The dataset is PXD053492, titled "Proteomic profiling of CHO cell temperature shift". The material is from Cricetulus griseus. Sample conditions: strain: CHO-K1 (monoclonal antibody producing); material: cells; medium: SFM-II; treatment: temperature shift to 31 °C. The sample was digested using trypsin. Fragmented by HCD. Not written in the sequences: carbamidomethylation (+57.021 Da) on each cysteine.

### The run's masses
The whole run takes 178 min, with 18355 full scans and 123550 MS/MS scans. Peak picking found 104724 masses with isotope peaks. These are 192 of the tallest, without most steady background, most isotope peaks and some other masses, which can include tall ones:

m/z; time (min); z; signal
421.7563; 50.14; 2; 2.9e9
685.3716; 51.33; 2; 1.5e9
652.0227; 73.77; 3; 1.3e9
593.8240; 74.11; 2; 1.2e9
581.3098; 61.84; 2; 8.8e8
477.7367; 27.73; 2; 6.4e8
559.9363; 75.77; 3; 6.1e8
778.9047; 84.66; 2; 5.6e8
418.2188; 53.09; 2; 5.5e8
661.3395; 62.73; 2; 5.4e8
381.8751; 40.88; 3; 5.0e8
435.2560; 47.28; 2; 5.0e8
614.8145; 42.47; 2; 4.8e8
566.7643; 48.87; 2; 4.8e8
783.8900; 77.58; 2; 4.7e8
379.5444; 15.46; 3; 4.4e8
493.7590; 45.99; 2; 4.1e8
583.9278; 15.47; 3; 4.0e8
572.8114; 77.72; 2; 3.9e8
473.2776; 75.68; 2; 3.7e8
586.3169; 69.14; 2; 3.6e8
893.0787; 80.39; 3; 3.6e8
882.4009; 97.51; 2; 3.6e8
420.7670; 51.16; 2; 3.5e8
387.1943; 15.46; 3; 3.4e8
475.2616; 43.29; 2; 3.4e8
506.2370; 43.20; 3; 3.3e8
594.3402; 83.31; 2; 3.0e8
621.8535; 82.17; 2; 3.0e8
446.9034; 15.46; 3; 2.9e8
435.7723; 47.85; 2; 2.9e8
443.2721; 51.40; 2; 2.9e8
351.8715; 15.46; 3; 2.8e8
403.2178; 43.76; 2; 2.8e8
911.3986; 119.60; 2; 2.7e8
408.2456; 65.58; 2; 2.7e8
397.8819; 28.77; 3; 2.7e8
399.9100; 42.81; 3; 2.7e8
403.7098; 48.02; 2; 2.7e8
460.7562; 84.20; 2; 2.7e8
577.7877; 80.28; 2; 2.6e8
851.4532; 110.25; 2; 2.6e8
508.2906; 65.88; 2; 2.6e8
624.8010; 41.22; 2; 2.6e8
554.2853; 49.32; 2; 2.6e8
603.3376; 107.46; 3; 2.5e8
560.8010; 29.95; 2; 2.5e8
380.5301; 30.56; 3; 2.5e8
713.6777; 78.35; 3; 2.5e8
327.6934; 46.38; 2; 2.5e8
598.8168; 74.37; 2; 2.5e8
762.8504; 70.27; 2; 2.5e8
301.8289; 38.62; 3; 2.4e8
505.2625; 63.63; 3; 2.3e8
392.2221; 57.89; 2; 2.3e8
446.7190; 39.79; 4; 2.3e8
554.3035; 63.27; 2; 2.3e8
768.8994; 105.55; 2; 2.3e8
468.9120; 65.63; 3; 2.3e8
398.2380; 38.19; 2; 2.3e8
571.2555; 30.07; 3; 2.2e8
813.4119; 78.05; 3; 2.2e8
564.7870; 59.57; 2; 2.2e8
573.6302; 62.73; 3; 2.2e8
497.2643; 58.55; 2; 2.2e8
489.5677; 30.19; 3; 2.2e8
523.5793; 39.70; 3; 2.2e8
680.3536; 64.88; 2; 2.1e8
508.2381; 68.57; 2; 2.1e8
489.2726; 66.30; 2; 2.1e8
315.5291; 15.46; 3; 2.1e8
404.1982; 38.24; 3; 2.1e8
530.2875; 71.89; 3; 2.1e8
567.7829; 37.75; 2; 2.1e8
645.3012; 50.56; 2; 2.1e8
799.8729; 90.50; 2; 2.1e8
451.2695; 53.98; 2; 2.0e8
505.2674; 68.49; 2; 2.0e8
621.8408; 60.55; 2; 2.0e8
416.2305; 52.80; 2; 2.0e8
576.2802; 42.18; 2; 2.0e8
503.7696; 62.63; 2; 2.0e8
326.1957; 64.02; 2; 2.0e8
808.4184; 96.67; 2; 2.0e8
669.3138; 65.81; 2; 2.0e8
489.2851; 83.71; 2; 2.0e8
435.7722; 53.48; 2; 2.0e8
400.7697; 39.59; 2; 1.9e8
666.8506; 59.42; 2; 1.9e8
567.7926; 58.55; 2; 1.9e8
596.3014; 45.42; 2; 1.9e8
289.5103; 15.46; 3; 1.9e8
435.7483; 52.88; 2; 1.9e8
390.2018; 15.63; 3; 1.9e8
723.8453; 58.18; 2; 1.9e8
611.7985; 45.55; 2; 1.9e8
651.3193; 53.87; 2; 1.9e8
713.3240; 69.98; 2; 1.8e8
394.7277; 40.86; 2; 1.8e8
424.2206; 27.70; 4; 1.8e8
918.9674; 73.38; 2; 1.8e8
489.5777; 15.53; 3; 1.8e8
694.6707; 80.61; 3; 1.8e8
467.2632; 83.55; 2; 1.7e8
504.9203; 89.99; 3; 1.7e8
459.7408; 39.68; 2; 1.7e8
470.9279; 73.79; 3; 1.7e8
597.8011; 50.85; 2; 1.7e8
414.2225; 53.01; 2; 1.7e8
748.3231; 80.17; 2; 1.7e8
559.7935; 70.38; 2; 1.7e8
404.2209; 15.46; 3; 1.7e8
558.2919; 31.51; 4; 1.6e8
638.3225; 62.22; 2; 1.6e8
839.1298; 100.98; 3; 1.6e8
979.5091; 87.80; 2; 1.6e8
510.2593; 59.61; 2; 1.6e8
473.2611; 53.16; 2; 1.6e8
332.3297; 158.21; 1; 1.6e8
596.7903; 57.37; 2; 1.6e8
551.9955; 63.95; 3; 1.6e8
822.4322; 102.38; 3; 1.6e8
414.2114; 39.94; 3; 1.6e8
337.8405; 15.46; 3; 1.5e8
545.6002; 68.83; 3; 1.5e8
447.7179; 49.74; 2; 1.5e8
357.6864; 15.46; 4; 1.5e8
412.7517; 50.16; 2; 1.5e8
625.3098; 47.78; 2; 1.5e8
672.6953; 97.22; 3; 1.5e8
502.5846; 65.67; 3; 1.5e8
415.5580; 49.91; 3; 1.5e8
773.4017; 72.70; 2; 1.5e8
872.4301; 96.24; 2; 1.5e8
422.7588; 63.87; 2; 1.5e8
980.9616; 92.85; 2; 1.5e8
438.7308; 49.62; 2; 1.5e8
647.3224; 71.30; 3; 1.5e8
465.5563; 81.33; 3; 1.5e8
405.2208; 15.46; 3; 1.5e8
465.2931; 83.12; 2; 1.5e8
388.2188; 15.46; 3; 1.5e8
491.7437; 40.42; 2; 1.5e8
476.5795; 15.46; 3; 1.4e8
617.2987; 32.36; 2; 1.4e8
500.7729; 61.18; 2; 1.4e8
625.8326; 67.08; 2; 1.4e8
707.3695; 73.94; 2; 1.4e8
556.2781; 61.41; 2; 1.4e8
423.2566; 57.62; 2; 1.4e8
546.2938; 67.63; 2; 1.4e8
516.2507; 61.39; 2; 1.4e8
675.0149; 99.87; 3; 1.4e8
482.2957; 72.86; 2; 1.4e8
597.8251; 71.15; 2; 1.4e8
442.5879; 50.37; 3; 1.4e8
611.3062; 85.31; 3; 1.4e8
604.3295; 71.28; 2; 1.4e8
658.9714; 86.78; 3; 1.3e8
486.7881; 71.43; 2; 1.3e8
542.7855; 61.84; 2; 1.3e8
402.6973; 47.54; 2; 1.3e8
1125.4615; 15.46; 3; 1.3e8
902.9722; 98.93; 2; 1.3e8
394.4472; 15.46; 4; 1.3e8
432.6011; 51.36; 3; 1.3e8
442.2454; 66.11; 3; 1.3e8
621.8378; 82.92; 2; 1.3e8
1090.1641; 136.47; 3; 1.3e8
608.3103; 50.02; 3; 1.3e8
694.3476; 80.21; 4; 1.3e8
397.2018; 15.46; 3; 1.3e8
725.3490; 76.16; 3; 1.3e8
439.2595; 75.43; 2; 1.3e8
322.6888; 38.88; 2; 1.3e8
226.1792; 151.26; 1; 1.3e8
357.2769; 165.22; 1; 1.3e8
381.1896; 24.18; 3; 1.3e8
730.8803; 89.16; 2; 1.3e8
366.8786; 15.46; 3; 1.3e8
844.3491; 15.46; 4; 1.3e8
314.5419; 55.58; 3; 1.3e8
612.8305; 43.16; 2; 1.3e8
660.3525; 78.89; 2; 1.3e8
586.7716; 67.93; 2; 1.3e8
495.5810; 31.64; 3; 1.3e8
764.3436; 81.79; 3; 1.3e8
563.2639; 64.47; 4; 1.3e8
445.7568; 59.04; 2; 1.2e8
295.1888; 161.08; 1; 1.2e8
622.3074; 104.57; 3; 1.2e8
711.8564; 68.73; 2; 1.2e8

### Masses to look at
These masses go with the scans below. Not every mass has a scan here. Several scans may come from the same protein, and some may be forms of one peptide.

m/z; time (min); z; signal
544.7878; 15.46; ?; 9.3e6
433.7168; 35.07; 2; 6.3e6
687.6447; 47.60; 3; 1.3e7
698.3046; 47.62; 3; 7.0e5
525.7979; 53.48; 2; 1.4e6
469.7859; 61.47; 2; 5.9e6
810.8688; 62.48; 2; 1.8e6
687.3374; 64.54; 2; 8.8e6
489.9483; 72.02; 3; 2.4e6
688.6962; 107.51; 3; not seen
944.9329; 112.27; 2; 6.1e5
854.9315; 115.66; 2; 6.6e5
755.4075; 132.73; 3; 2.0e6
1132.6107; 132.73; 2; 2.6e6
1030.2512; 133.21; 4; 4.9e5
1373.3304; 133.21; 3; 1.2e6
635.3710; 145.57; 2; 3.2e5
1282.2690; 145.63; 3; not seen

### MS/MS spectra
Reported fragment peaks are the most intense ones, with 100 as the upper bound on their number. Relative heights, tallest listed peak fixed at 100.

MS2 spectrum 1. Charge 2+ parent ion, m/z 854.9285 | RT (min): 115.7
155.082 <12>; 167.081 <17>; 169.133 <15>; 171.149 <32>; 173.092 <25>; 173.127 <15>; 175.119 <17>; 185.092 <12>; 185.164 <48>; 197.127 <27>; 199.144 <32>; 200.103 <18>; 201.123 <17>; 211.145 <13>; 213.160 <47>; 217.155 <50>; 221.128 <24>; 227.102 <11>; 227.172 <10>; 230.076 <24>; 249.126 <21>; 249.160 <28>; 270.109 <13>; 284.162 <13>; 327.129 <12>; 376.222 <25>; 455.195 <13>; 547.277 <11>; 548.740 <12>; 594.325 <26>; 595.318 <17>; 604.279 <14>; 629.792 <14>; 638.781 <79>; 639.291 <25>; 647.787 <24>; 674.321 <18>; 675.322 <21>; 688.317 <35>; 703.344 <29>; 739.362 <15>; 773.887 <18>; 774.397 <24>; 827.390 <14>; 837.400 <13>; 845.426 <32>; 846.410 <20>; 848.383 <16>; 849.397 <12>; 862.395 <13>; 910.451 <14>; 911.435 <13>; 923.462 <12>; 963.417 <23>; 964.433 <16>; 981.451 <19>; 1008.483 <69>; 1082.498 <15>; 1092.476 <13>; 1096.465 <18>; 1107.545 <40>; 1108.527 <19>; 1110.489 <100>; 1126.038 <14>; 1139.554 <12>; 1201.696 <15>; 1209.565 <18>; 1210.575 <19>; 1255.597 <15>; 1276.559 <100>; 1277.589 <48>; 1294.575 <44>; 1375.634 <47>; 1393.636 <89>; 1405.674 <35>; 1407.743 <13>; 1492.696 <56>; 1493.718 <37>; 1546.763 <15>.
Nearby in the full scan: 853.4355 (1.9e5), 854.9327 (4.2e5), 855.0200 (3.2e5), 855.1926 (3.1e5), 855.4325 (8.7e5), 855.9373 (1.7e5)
Putative IDs:
#1 TFYGLHEDFPSVVVV - very strong
From: Cytosol aminopeptidase (Lap3, A0A098KXE1)
Fragment ions:
y2-H2O 199.144
y2 217.155
a2 221.128
b2 249.126
internal PSV 284.162
b10^2 604.279
b11-H2O^2 638.781
b11^2 647.787
b12-H2O^2 688.317
p-NH3^2 846.410
b7 848.383
b8 963.417
a9 1082.498
b9-H2O 1092.476
b9 1110.489
b11-H2O 1276.559
b11 1294.575
b12-H2O 1375.634
b12 1393.636
b13 1492.696

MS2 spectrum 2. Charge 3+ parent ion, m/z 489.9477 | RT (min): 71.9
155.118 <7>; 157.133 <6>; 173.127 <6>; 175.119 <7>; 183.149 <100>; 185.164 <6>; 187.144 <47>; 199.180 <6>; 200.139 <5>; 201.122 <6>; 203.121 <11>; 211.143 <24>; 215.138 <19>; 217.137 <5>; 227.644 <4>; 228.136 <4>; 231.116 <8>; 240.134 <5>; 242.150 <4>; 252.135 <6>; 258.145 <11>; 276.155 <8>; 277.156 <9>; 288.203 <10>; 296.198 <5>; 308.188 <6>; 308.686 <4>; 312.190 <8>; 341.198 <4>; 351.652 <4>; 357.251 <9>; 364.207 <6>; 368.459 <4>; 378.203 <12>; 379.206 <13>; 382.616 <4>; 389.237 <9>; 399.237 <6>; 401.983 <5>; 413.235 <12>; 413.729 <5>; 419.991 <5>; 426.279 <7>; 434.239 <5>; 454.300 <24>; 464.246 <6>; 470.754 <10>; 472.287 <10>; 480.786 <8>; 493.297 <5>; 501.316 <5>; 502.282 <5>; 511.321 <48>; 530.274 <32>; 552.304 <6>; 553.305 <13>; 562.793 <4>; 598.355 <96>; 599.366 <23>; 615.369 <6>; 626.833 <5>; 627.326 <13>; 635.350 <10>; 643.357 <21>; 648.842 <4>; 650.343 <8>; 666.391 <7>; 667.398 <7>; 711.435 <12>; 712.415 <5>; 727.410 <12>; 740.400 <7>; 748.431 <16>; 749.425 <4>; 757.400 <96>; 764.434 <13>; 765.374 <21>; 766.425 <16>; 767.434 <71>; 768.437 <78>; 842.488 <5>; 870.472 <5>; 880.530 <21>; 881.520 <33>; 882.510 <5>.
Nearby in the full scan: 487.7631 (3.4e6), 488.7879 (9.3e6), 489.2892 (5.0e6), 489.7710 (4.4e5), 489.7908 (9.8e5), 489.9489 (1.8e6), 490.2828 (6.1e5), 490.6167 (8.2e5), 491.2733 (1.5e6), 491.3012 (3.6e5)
Putative IDs:
#1 LREMLNISGPPLK - very strong
From: Cytosol aminopeptidase (Lap3, A0A098KXE1)
Fragment ions:
internal ISG-H2O 240.134
internal GPP 252.135
internal ISG 258.145
y3 357.251
b6^2 379.206
b3 399.237
y4 454.300
b8-NH3^2 470.754
a4 502.282
y5 511.321
b4 530.274
y6 598.355
b5 643.357
y7 711.435
b6 757.400
a7 842.488
b7 870.472

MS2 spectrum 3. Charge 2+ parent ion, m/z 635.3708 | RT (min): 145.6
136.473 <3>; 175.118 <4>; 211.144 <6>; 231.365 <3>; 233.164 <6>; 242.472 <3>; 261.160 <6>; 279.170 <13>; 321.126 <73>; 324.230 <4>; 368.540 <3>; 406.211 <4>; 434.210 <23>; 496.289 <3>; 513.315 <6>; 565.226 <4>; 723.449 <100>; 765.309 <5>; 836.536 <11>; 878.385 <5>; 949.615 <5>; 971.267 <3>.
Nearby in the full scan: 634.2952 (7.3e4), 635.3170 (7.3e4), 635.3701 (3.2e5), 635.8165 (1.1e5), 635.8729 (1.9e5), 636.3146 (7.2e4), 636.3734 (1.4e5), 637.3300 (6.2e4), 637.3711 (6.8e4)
Putative IDs:
#1 [Acetyl]-MFLLPLPAVAR - very strong
From: Cytosol aminopeptidase (Lap3, A0A098KXE1)
Fragment ions:
y1 175.118
internal LP 211.144
internal FL-CO 233.164
internal FL 261.160
b2 321.126
internal LLP 324.230
a3 406.211
b3 434.210
y5-NH3 496.289
y5 513.315
y7 723.449
y8 836.536
y9 949.615

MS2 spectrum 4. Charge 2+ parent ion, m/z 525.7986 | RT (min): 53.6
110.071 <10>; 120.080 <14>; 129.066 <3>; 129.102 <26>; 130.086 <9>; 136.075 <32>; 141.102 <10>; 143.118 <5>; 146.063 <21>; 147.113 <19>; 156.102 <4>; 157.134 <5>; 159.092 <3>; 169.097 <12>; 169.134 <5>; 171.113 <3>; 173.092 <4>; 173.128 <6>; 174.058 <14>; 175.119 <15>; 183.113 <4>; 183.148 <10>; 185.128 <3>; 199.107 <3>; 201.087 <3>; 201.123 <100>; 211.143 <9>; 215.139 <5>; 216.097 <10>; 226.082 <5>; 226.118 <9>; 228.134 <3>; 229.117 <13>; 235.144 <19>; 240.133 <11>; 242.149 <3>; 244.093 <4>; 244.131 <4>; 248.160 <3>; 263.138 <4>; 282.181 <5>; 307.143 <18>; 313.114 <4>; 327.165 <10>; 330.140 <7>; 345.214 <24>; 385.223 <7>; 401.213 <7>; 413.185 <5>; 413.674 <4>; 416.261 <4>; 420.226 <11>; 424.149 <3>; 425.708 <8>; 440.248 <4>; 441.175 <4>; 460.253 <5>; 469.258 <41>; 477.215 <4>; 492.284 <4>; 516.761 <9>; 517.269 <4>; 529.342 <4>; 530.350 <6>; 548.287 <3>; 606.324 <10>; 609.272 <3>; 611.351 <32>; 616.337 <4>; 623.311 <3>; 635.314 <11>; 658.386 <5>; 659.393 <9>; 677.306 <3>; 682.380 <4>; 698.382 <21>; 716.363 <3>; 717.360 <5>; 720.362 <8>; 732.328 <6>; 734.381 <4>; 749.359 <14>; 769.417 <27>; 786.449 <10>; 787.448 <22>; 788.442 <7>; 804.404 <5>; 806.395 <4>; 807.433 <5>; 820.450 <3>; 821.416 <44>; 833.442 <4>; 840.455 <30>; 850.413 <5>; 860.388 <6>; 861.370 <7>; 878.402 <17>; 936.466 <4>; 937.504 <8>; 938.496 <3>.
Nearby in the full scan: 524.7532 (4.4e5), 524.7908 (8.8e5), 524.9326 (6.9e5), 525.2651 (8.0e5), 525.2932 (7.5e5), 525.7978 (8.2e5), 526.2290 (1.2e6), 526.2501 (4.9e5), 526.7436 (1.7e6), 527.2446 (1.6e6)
Putative IDs:
#1 LPAASPIPER - very strong
From: Exostosin-2 (Ext2, A0A9J7H1L8)
Fragment ions:
y1 175.119
a2 183.148
b2 211.143
internal PAA 240.133
b3 282.181
internal PAAS 327.165
y3 401.213
b5 440.248
y9-H2O^2 460.253
y9^2 469.258
y5 611.351
y6 698.382
y7 769.417
y8 840.455
y9 937.504
Likely also present: DISQNFPTK, 2+, precursor 525.27. Ions: y1 147.113, b2 229.117, y2 248.160, y3 345.214, y4 492.284, y5 606.324, y6 734.381, y7 821.416

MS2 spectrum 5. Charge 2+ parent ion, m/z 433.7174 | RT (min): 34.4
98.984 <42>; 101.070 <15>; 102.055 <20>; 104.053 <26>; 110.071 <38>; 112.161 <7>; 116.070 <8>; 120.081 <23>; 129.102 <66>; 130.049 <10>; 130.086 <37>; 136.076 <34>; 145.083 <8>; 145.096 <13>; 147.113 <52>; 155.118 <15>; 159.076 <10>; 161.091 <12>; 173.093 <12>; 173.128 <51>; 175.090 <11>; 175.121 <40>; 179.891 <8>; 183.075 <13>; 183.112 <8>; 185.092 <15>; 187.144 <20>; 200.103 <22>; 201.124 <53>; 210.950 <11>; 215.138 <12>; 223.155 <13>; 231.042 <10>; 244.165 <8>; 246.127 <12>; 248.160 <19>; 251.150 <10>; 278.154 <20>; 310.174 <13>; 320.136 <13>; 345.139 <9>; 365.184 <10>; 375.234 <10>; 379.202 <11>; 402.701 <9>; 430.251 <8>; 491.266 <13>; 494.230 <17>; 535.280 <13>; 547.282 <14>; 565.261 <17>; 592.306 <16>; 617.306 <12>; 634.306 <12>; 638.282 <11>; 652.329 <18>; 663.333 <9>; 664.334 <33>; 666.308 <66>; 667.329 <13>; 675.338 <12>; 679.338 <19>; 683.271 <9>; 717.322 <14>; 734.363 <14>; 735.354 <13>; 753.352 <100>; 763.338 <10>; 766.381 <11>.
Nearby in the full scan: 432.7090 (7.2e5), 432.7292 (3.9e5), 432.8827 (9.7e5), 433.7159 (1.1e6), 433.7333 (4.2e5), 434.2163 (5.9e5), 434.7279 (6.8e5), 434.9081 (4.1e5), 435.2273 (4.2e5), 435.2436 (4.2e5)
Putative IDs:
#1 LSTADMTK - very strong
From: Cytosol aminopeptidase (Lap3, A0A098KXE1)
Fragment ions:
immonium M 104.053
y1-H2O 129.102
y1-NH3 130.086
y1 147.113
a2 173.128
b2-H2O 183.112
b2 201.124
y2 248.160
y3 379.202
y4 494.230
y5 565.261
y6 666.308
y7 753.352

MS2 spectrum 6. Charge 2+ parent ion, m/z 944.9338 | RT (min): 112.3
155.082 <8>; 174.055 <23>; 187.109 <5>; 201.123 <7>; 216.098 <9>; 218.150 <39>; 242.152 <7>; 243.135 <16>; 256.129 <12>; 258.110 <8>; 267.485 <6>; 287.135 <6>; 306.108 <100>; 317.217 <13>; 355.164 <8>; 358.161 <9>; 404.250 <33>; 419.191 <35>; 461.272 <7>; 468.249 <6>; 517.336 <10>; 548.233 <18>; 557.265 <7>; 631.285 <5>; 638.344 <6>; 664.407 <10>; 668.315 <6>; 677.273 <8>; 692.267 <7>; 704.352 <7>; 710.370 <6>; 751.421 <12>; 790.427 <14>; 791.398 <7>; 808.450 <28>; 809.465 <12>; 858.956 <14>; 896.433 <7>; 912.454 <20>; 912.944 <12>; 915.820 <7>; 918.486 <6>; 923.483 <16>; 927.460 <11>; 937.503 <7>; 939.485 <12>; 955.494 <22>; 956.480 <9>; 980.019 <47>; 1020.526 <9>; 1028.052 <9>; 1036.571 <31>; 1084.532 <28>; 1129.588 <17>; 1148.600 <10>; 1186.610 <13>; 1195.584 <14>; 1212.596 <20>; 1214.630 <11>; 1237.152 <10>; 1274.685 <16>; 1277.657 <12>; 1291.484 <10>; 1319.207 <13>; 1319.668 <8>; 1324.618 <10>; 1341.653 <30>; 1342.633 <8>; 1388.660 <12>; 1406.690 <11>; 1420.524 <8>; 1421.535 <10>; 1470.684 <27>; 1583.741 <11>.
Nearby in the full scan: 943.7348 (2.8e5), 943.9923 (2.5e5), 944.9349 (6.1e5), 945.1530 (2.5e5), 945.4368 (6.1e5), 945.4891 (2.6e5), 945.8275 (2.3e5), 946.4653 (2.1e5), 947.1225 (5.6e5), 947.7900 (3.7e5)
Putative IDs:
#1 SW[Dioxidation]IEEQEM[Oxidation]GSFLSVAK - strong
From: Cytosol aminopeptidase (Lap3, A0A098KXE1)
Fragment ions:
internal SV 187.109
y2-NH3 201.123
y2 218.150
internal IE 243.135
internal EQ 258.110
b2 306.108
y3 317.217
y4 404.250
b3 419.191
y5 517.336
b4 548.233
y6 664.407
b5 677.273
y7 751.421
y8 808.450
y9 955.494
y10 1084.532
y11-CH4SO 1148.600
y11-NH3 1195.584
y11 1212.596
y12-NH3 1324.618
y12 1341.653
y13 1470.684
y14 1583.741

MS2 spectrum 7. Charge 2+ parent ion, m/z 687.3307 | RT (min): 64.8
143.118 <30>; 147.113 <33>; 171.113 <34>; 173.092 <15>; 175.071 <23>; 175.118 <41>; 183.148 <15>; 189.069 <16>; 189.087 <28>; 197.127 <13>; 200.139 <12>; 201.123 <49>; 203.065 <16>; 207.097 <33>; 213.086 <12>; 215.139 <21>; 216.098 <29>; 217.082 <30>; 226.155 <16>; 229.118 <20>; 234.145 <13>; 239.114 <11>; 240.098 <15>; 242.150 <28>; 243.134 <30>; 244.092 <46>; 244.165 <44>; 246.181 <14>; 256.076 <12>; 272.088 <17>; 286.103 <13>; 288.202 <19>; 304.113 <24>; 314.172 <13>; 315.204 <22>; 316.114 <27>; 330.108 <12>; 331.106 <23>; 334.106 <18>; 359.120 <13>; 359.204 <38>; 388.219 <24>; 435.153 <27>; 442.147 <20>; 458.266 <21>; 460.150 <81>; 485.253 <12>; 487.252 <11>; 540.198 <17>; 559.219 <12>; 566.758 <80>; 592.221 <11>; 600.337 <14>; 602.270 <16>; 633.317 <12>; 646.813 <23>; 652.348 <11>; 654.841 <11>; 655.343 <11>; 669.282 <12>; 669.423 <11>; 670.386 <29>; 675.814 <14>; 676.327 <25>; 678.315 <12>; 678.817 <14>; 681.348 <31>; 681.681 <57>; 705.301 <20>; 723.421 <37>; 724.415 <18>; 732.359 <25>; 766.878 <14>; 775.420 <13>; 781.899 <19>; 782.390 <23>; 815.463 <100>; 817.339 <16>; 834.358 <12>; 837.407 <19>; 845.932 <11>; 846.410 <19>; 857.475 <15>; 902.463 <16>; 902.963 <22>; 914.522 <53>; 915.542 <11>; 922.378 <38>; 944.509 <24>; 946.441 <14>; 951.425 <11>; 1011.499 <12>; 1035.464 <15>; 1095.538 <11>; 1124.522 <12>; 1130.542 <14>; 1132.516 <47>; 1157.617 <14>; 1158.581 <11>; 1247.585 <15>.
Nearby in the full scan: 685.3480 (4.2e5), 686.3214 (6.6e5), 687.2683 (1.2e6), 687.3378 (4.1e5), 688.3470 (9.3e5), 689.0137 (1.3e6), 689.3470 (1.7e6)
Putative IDs:
#1 GLAPLCENMPSGK - very strong
From: Cytosol aminopeptidase (Lap3, A0A098KXE1)
Fragment ions:
a2 143.118
y1 147.113
b2 171.113
b3 242.150
y4 388.219
y10^2 566.758
y11^2 602.270
p-H2O^2 678.315
p-NH3^2 678.817
b8-H2O 837.407
y8 922.378
y9 1035.464
y10 1132.516

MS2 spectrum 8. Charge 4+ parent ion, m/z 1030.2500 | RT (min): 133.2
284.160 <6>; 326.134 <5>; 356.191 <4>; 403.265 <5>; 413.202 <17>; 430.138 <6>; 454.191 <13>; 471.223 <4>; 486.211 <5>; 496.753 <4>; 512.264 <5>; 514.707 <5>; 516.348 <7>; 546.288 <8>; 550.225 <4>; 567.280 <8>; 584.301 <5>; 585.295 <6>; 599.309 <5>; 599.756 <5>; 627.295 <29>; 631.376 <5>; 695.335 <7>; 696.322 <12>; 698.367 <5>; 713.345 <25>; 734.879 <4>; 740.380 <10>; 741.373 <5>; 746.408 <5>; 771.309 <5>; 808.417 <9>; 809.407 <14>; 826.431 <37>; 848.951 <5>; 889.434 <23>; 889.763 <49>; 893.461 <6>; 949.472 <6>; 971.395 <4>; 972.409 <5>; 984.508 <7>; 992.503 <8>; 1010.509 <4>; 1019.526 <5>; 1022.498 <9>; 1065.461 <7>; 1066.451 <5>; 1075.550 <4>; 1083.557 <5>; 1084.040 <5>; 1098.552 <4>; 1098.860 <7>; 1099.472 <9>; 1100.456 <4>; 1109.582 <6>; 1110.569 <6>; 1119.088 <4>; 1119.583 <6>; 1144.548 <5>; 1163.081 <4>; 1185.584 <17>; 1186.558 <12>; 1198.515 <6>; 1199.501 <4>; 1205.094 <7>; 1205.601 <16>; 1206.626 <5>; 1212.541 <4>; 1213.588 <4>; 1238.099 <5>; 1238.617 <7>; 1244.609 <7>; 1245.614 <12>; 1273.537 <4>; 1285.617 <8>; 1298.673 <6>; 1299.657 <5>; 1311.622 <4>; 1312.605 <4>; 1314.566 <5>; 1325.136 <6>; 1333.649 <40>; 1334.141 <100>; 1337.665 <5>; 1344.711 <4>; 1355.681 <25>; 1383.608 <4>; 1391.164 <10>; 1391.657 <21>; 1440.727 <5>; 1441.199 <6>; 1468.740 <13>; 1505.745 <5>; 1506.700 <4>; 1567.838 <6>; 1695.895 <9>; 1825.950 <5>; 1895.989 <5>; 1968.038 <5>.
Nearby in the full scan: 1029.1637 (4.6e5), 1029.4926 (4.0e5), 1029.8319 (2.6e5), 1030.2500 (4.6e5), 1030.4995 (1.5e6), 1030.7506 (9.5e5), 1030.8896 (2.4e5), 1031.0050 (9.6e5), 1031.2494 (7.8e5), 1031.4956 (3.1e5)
Putative IDs:
#1 QVQDLELPSVEVDPCGDAQAAAEGAVLGLYEFDDLKQK - very strong
From: Cytosol aminopeptidase (Lap3, A0A098KXE1)
Fragment ions:
internal PSV 284.160
b3 356.191
y3 403.265
internal PSVE 413.202
internal DPCG 430.138
b4-NH3 454.191
b4 471.223
y4 516.348
b5-NH3 567.280
b5 584.301
internal PSVEVD 627.295
y5 631.376
b6-H2O 695.335
b6-NH3 696.322
b6 713.345
y12^2 734.879
y6 746.408
b7-H2O 808.417
b7-NH3 809.407
b7 826.431
y25^3 889.434
y25^3 isotope 889.763
y7 893.461
b9-H2O 992.503
b9 1010.509
y19^2 1019.526
y8 1022.498
y20^2 1083.557
b10 1109.582
y21-NH3^2 1110.569
y21^2 1119.088
y21^2 isotope 1119.583
y9 1185.584
y23^2 1205.094
y23^2 isotope 1205.601
b11 1238.617
y10 1298.673
y25-NH3^2 1325.136
y25^2 1333.649
y25^2 isotope 1334.141
y11-H2O 1337.665
y11 1355.681
y26^2 1391.164
y26^2 isotope 1391.657
y12 1468.740
y13 1567.838
y15 1695.895
y17 1895.989

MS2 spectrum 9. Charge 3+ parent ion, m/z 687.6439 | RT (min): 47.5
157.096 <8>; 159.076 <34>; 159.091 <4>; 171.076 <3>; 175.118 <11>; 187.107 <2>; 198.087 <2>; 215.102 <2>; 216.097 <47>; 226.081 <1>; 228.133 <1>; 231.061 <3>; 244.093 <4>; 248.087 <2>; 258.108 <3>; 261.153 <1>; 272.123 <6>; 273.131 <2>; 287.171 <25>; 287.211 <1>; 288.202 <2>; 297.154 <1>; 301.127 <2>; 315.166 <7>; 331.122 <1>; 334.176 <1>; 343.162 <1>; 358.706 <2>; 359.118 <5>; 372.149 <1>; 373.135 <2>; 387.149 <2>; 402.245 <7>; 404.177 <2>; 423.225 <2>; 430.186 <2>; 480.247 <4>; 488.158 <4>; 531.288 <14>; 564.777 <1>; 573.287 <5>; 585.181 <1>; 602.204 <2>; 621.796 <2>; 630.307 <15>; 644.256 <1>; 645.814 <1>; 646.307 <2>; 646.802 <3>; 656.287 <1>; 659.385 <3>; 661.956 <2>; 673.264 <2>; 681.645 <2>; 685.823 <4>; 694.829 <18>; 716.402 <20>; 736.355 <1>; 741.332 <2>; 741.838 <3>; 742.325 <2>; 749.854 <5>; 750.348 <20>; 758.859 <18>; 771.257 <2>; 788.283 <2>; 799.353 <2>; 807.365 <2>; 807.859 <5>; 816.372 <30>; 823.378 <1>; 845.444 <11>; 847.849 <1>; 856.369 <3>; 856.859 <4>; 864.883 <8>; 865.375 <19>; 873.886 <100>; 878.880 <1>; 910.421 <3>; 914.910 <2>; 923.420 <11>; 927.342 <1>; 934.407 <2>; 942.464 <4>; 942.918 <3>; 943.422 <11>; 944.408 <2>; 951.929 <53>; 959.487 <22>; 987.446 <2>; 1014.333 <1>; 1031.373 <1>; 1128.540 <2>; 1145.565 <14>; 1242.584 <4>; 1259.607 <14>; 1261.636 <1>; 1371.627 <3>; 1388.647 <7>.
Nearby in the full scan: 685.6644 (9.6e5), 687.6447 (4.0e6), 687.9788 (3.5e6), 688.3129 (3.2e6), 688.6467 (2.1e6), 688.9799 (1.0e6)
Putative IDs:
#1 SAGVDDQENWNEGKENIR - very strong
From: Cytosol aminopeptidase (Lap3, A0A098KXE1)
Fragment ions:
internal GV 157.096
b2 159.076
immonium W 159.091
y1 175.118
internal VD-CO 187.107
b3-H2O 198.087
internal VD 215.102
b3 216.097
internal NI 228.133
internal DD 231.061
internal DQ 244.093
internal QE 258.108
internal GVD 272.123
a4 287.171
y2 288.202
b4-H2O 297.154
internal NW 301.127
b4 315.166
internal AGVD 343.162
y6^2 358.706
internal DDQ 359.118
internal QEN 372.149
internal DQE 373.135
internal GVDD 387.149
y3 402.245
y7^2 423.225
y8^2 480.247
internal DDQE 488.158
y4 531.288
y9-NH3^2 564.777
y9^2 573.287
y10-NH3^2 621.796
y10^2 630.307
y5 659.385
p-H2O^3 681.645
y11-H2O^2 685.823
y11^2 694.829
y6 716.402
y12-H2O^2 749.854
y12-NH3^2 750.348
y12^2 758.859
y13-H2O^2 807.365
y13-NH3^2 807.859
y13^2 816.372
y7 845.444
y14-H2O^2 864.883
y14-NH3^2 865.375
y14^2 873.886
y15-NH3^2 914.910
y15^2 923.420
y8-NH3 942.464
y16-H2O^2 942.918
y16-NH3^2 943.422
y16^2 951.929
y8 959.487
y17^2 987.446
y9-NH3 1128.540
y9 1145.565
y10-NH3 1242.584
y10 1259.607
y11-NH3 1371.627
y11 1388.647

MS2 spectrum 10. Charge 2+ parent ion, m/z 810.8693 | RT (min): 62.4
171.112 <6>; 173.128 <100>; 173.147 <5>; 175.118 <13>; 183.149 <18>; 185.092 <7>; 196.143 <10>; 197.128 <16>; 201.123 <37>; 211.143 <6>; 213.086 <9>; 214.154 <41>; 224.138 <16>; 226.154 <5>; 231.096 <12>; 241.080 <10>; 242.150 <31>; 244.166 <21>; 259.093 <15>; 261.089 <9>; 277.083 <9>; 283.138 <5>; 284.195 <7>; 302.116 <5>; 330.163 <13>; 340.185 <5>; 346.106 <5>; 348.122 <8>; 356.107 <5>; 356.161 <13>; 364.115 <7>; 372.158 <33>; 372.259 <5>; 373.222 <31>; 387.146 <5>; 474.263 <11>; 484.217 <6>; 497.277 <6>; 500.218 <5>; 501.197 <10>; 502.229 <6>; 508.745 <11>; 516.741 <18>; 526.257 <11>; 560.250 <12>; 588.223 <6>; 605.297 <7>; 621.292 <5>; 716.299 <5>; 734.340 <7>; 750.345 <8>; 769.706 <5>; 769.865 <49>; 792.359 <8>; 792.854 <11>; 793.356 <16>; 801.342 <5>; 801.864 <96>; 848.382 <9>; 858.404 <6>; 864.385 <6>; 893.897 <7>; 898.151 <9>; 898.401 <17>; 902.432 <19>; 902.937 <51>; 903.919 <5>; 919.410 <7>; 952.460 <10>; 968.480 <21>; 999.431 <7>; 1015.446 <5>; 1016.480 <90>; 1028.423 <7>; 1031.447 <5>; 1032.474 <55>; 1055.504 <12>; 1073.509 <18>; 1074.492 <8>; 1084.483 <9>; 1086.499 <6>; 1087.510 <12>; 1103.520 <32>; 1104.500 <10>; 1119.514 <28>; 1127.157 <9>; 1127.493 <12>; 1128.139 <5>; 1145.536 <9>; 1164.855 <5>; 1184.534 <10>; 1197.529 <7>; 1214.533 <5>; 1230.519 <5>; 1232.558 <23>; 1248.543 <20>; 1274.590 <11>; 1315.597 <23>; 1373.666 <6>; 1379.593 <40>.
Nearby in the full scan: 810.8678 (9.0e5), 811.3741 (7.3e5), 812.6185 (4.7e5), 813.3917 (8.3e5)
Putative IDs:
#1 QLMESPANEM[Oxidation]TPTR - strong
#2 QLM[Oxidation]ESPANEMTPTR - very weak
From: Cytosol aminopeptidase (Lap3, A0A098KXE1)
Fragment ions, assuming the first:
y1 175.118
a2 214.154
b2-H2O 224.138
b2 242.150
internal PAN 283.138
internal MES 348.122
b3-NH3 356.161
y3 373.222
y4 474.263
b4-H2O 484.217
b4 502.229
y9^2 516.741
y10^2 560.250
y5 621.292
y6 750.345
p-H2O^2 801.864
y7 864.385
y9-CH4SO 968.480
y9-NH3 1015.446
y9 1032.474
y10-CH4SO 1055.504
y10 1119.514
b11-H2O 1230.519
b11 1248.543
y12-CH4SO 1315.597
y12 1379.593

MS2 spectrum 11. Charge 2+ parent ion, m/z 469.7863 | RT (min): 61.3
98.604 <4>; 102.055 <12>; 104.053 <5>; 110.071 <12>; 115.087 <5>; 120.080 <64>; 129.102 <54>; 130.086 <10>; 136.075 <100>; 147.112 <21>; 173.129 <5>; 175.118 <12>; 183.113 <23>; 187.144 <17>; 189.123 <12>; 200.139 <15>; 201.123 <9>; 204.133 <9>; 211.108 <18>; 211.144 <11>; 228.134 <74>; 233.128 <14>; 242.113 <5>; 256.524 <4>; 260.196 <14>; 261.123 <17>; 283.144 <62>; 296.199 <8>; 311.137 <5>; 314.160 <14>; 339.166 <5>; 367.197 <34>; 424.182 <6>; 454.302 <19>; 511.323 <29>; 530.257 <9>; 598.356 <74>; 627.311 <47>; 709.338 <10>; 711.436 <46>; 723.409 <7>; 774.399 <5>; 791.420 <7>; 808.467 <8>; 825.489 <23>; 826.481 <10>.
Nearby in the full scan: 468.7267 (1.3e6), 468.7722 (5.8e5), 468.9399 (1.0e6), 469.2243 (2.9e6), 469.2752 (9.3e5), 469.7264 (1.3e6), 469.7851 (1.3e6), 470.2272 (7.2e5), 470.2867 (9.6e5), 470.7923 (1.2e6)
Compared with scan 2, this peptide measures about 529.26 Da lighter. Recurring here: that scan's y4, y5, y6 and y7. Moved by the same mass: that scan's b6 to 228.134 (b2 here).
Putative IDs:
#1 LNISGPPLK - very strong
From: Cytosol aminopeptidase (Lap3, A0A098KXE1)
Fragment ions:
y1-H2O 129.102
y1-NH3 130.086
y1 147.112
a2 200.139
b2-NH3 211.108
b2 228.134
internal SGP 242.113
y2 260.196
internal SGPP 339.166
y4 454.302
y5 511.323
y6 598.356
y7 711.436
y8 825.489

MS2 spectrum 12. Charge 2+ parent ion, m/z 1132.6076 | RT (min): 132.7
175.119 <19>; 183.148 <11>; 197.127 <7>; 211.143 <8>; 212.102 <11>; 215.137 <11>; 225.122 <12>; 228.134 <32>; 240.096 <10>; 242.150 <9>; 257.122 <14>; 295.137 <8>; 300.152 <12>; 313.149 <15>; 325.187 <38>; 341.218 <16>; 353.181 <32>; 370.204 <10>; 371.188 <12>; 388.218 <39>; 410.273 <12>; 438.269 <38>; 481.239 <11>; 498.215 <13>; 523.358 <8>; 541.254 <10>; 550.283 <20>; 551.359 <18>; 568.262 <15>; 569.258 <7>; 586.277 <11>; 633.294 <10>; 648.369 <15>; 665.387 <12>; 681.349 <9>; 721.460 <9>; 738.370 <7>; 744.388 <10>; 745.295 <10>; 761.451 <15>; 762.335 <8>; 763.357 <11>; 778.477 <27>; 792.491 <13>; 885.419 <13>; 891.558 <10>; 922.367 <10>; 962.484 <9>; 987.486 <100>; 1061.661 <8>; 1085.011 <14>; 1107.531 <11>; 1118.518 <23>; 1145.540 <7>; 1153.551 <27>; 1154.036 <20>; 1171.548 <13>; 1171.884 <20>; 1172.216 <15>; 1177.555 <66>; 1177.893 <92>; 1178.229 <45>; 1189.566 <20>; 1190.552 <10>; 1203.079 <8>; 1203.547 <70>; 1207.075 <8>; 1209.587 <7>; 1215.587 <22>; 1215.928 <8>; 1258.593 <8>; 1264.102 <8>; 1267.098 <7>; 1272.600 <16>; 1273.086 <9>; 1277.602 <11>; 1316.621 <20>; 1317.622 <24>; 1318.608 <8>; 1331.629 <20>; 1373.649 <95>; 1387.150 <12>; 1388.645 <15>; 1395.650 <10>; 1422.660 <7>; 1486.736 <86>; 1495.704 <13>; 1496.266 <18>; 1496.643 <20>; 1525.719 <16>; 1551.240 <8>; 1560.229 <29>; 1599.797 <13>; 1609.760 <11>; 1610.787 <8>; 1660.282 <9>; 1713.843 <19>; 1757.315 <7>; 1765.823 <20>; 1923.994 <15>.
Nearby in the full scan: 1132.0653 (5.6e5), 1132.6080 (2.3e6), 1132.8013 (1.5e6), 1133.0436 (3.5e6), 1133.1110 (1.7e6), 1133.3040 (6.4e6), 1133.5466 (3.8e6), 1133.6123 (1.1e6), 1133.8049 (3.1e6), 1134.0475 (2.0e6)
Compared with scan 7, the neutral mass is about 890.55 Da heavier. Shared peaks include that scan's y4 and y8. Shifted by that mass: scan 7's b2 to 1061.661 (b10 here).
Putative IDs:
#1 LNLPINIIGLAPLCENMPSGK - very strong
From: Cytosol aminopeptidase (Lap3, A0A098KXE1)
Fragment ions:
b2 228.134
internal GLA 242.150
internal NLP 325.187
b3 341.218
y4-H2O 370.204
y4-NH3 371.188
y4 388.218
a4 410.273
b4 438.269
a5 523.358
b5 551.359
y6 633.294
b6-NH3 648.369
b6 665.387
internal PLCENM 745.295
b7-NH3 761.451
y7 762.335
b7 778.477
b8 891.558
y8 922.367
y18^2 962.484
b10 1061.661
y11 1203.547
y12 1316.621
y13 1373.649
y14 1486.736
y15 1599.797
y16 1713.843
y18 1923.994
Likely also present: ELQQSLGELPNTVESLQEQVHSLLSQDHAQAMPPQDFLDR, 4+, precursor 1132.80. Ions: y1 175.119, b5 586.277, y8 987.486, y9 1118.518, y10 1189.566, y11 1317.622, y13 1525.719

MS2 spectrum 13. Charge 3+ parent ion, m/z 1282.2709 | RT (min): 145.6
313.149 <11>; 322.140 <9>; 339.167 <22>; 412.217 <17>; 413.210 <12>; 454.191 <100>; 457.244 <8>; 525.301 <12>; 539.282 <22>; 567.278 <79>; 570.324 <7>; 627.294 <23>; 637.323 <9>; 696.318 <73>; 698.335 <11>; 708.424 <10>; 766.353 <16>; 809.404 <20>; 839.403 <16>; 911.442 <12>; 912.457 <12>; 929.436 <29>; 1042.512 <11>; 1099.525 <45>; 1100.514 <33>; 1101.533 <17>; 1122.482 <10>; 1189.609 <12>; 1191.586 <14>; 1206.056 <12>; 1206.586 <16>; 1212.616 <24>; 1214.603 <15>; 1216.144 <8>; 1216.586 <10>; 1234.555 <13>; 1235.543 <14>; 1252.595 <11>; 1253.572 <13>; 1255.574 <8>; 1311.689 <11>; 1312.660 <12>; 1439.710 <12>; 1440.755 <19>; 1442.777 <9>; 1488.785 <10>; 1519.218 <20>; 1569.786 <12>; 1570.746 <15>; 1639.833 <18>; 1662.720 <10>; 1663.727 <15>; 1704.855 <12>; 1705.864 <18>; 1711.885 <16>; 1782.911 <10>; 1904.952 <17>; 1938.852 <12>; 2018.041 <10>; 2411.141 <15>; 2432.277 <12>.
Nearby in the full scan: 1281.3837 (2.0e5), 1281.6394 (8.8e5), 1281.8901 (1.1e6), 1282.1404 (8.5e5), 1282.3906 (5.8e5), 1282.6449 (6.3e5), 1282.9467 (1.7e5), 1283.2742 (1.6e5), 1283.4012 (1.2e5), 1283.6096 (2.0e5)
Putative IDs:
#1 [Gln->pyro-Glu]-QVQDLELPSVEVDPCGDAQAAAEGAVLGLYEFDDLK - strong
From: Cytosol aminopeptidase (Lap3, A0A098KXE1)
Fragment ions:
b3-NH3 322.140
b3 339.167
b4 454.191
a5 539.282
b5 567.278
y5 637.323
b6 696.318
y6 766.353
b7 809.404
y7 929.436
y8 1042.512
y9 1099.525
y10 1212.616
y11 1311.689
y15 1639.833

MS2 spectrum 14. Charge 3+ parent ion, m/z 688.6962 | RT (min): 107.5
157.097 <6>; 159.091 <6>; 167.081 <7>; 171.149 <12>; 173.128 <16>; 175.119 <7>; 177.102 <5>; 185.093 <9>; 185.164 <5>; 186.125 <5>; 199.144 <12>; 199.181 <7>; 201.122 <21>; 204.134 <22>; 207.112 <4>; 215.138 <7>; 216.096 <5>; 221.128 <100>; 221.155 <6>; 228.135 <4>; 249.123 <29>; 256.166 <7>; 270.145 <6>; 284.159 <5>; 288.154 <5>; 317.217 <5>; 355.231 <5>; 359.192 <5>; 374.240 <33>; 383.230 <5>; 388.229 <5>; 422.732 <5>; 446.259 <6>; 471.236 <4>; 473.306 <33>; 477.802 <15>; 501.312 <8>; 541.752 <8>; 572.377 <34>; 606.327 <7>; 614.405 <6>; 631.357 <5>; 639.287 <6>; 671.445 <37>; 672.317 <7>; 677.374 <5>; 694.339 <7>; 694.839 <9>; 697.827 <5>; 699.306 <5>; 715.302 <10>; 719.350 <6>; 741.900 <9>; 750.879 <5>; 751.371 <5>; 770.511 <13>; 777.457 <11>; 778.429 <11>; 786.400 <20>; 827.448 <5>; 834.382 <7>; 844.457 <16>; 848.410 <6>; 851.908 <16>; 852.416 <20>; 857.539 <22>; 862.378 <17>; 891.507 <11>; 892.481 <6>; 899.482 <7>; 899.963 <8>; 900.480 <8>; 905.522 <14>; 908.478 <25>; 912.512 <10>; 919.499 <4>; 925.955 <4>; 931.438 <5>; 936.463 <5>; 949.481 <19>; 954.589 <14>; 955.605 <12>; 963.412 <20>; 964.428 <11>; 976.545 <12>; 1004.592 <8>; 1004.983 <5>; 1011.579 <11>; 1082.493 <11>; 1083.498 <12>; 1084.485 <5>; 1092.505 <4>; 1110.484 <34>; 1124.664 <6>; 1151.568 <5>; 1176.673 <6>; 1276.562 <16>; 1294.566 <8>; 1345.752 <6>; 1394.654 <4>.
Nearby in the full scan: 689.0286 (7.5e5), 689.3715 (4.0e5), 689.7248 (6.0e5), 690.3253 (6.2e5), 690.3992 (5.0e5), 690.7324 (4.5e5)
Relative to scan 1, this peptide measures about 355.22 Da heavier. The peaks in common include that scan's b2, b8, b9 and b11. Shifted by that mass: that scan's y2 to 572.377 (y6 here).
Putative IDs:
#1 TFYGLHEDFPSVVVVGLGK - very strong
From: Cytosol aminopeptidase (Lap3, A0A098KXE1)
Fragment ions:
internal VG 157.097
internal PS-H2O 167.081
internal VV-CO 171.149
internal PS 185.093
y2-H2O 186.125
internal VV 199.144
y2 204.134
a2 221.128
internal GLG 228.135
b2 249.123
internal VVG 256.166
internal PSV 284.159
y3 317.217
internal VVVG 355.231
y4 374.240
internal PSVV 383.230
internal YGLH 471.236
y5 473.306
y10^2 477.802
y6 572.377
y7 671.445
b6 719.350
y14^2 741.900
y8 770.511
y9 857.539
y17-H2O^2 899.482
y17-NH3^2 899.963
y17^2 908.478
y10 954.589
b8 963.412
a9 1082.493
a9 isotope 1083.498
b9 1110.484
b11-H2O 1276.562
b11 1294.566
y13 1345.752

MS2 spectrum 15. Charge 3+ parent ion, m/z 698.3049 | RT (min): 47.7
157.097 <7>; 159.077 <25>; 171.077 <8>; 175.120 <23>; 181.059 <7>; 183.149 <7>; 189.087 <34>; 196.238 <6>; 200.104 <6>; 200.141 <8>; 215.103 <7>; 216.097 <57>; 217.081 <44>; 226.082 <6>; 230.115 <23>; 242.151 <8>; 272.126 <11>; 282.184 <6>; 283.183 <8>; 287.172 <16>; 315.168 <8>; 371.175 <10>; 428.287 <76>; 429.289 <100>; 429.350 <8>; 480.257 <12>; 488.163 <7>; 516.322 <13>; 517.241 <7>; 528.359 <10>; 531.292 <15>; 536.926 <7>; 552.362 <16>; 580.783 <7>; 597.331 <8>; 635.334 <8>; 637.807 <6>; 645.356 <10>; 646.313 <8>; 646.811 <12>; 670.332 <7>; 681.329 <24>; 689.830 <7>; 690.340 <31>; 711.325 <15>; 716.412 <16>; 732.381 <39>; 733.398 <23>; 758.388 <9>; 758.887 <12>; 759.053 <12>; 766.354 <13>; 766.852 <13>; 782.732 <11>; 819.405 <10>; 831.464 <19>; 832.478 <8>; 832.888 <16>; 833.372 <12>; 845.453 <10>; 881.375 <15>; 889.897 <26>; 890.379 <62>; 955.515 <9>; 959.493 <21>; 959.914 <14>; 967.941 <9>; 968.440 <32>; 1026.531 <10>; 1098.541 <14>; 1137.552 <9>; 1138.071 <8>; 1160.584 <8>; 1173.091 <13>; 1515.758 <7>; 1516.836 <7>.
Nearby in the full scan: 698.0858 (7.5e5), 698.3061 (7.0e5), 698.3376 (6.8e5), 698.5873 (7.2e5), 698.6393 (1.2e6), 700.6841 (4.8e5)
Against scan 9, the neutral mass is about 31.98 Da heavier. The peaks in common include scan 9's b3, b4, y1, y4, y6, y7, y8 and y8^2. Moved by the same mass, divided by the ion's charge: that scan's y10^2 to 646.313, y14^2 to 889.897, y16^2 to 967.941.
Putative IDs:
#1 SAGVDDQENW[Dioxidation]NEGKENIR - strong
From: Cytosol aminopeptidase (Lap3, A0A098KXE1)
Fragment ions:
b2 159.077
y1 175.120
b3 216.097
internal GVD 272.126
a4 287.172
b4 315.168
y8^2 480.257
internal DDQE 488.163
y4 531.292
y9-NH3^2 580.783
y10-NH3^2 637.807
y10^2 646.313
y10^2 isotope 646.811
y6 716.412
y12-NH3^2 766.354
y12-NH3^2 isotope 766.852
y7 845.453
y14-NH3^2 881.375
y14^2 889.897
y8 959.493
b17^2 959.914
y16^2 967.941

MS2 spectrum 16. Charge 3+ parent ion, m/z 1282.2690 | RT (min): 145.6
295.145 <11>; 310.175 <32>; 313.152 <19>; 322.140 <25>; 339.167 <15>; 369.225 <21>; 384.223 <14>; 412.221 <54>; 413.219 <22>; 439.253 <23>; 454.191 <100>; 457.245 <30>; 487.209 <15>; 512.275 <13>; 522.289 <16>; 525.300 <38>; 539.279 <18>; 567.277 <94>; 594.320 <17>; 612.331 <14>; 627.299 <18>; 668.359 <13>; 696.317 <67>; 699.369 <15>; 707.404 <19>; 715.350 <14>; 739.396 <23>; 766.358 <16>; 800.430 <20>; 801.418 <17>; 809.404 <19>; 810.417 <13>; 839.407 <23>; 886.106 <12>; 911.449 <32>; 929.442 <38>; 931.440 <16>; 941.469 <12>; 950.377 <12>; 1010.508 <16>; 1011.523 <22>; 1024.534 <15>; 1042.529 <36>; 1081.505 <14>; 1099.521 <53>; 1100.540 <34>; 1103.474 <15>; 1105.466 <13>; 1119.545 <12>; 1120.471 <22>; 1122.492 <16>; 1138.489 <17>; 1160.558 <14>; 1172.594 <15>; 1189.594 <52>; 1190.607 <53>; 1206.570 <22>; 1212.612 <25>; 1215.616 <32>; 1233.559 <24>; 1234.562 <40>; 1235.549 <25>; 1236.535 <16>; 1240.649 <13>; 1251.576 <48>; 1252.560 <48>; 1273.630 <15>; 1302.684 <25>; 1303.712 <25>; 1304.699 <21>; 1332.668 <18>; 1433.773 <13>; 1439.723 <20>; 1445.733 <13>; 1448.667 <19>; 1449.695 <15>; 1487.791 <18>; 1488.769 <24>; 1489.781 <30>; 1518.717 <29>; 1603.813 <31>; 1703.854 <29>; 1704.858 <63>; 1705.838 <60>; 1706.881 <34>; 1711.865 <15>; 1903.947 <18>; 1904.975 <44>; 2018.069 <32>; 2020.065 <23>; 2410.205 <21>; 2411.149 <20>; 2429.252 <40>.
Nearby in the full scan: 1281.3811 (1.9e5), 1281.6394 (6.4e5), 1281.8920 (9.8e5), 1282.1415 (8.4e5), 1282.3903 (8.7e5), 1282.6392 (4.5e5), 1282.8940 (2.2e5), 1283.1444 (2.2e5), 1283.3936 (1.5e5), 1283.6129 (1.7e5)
Same precursor as scan 13 and at about the same time. The peaks in common include scan 13's b5, b6, b7, y6, y7, y8, y9 and y10.
Putative IDs:
#1 [Gln->pyro-Glu]-QVQDLELPSVEVDPCGDAQAAAEGAVLGLYEFDDLK - strong
From: Cytosol aminopeptidase (Lap3, A0A098KXE1)
Fragment ions:
b3-NH3 322.140
b3 339.167
b4 454.191
a5 539.279
b5 567.277
internal PSVEVD 627.299
b6 696.317
y6 766.358
b7 809.404
y7 929.442
y8 1042.529
y9-H2O 1081.505
y9 1099.521
y10 1212.612
y13 1439.723
y29^2 1518.717

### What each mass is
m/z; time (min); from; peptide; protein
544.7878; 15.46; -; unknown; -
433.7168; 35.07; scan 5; LSTADMTK; Lap3
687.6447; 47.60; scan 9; SAGVDDQENWNEGKENIR; Lap3
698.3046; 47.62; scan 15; SAGVDDQENW[Dioxidation]NEGKENIR; Lap3
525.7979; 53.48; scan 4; LPAASPIPER; Ext2
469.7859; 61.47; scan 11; LNISGPPLK; Lap3
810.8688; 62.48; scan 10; QLMESPANEM[Oxidation]TPTR (site uncertain); Lap3
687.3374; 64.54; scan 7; GLAPLCENMPSGK; Lap3
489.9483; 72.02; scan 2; LREMLNISGPPLK; Lap3
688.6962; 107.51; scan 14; TFYGLHEDFPSVVVVGLGK; Lap3
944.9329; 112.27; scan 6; SW[Dioxidation]IEEQEM[Oxidation]GSFLSVAK; Lap3
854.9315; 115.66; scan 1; TFYGLHEDFPSVVVV; Lap3
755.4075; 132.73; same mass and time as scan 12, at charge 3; LNLPINIIGLAPLCENMPSGK; Lap3
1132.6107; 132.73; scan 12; LNLPINIIGLAPLCENMPSGK; Lap3
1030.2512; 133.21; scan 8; QVQDLELPSVEVDPCGDAQAAAEGAVLGLYEFDDLKQK; Lap3
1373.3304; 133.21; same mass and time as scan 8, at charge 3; QVQDLELPSVEVDPCGDAQAAAEGAVLGLYEFDDLKQK; Lap3
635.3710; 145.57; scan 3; [Acetyl]-MFLLPLPAVAR; Lap3
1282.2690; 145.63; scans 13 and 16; [Gln->pyro-Glu]-QVQDLELPSVEVDPCGDAQAAAEGAVLGLYEFDDLK; Lap3

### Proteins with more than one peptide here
- Scans 1, 2, 3, 5, 6, 7, 8, 9, 10, 11, 12, 13, 14, 15 and 16: 13 peptides of Cytosol aminopeptidase (Lap3, A0A098KXE1). These scans cover residues 1-11, 27-34, 67-79, 85-103, 105-122, 131-168, 201-214, 238-253 and 322-342 of its 519 residues.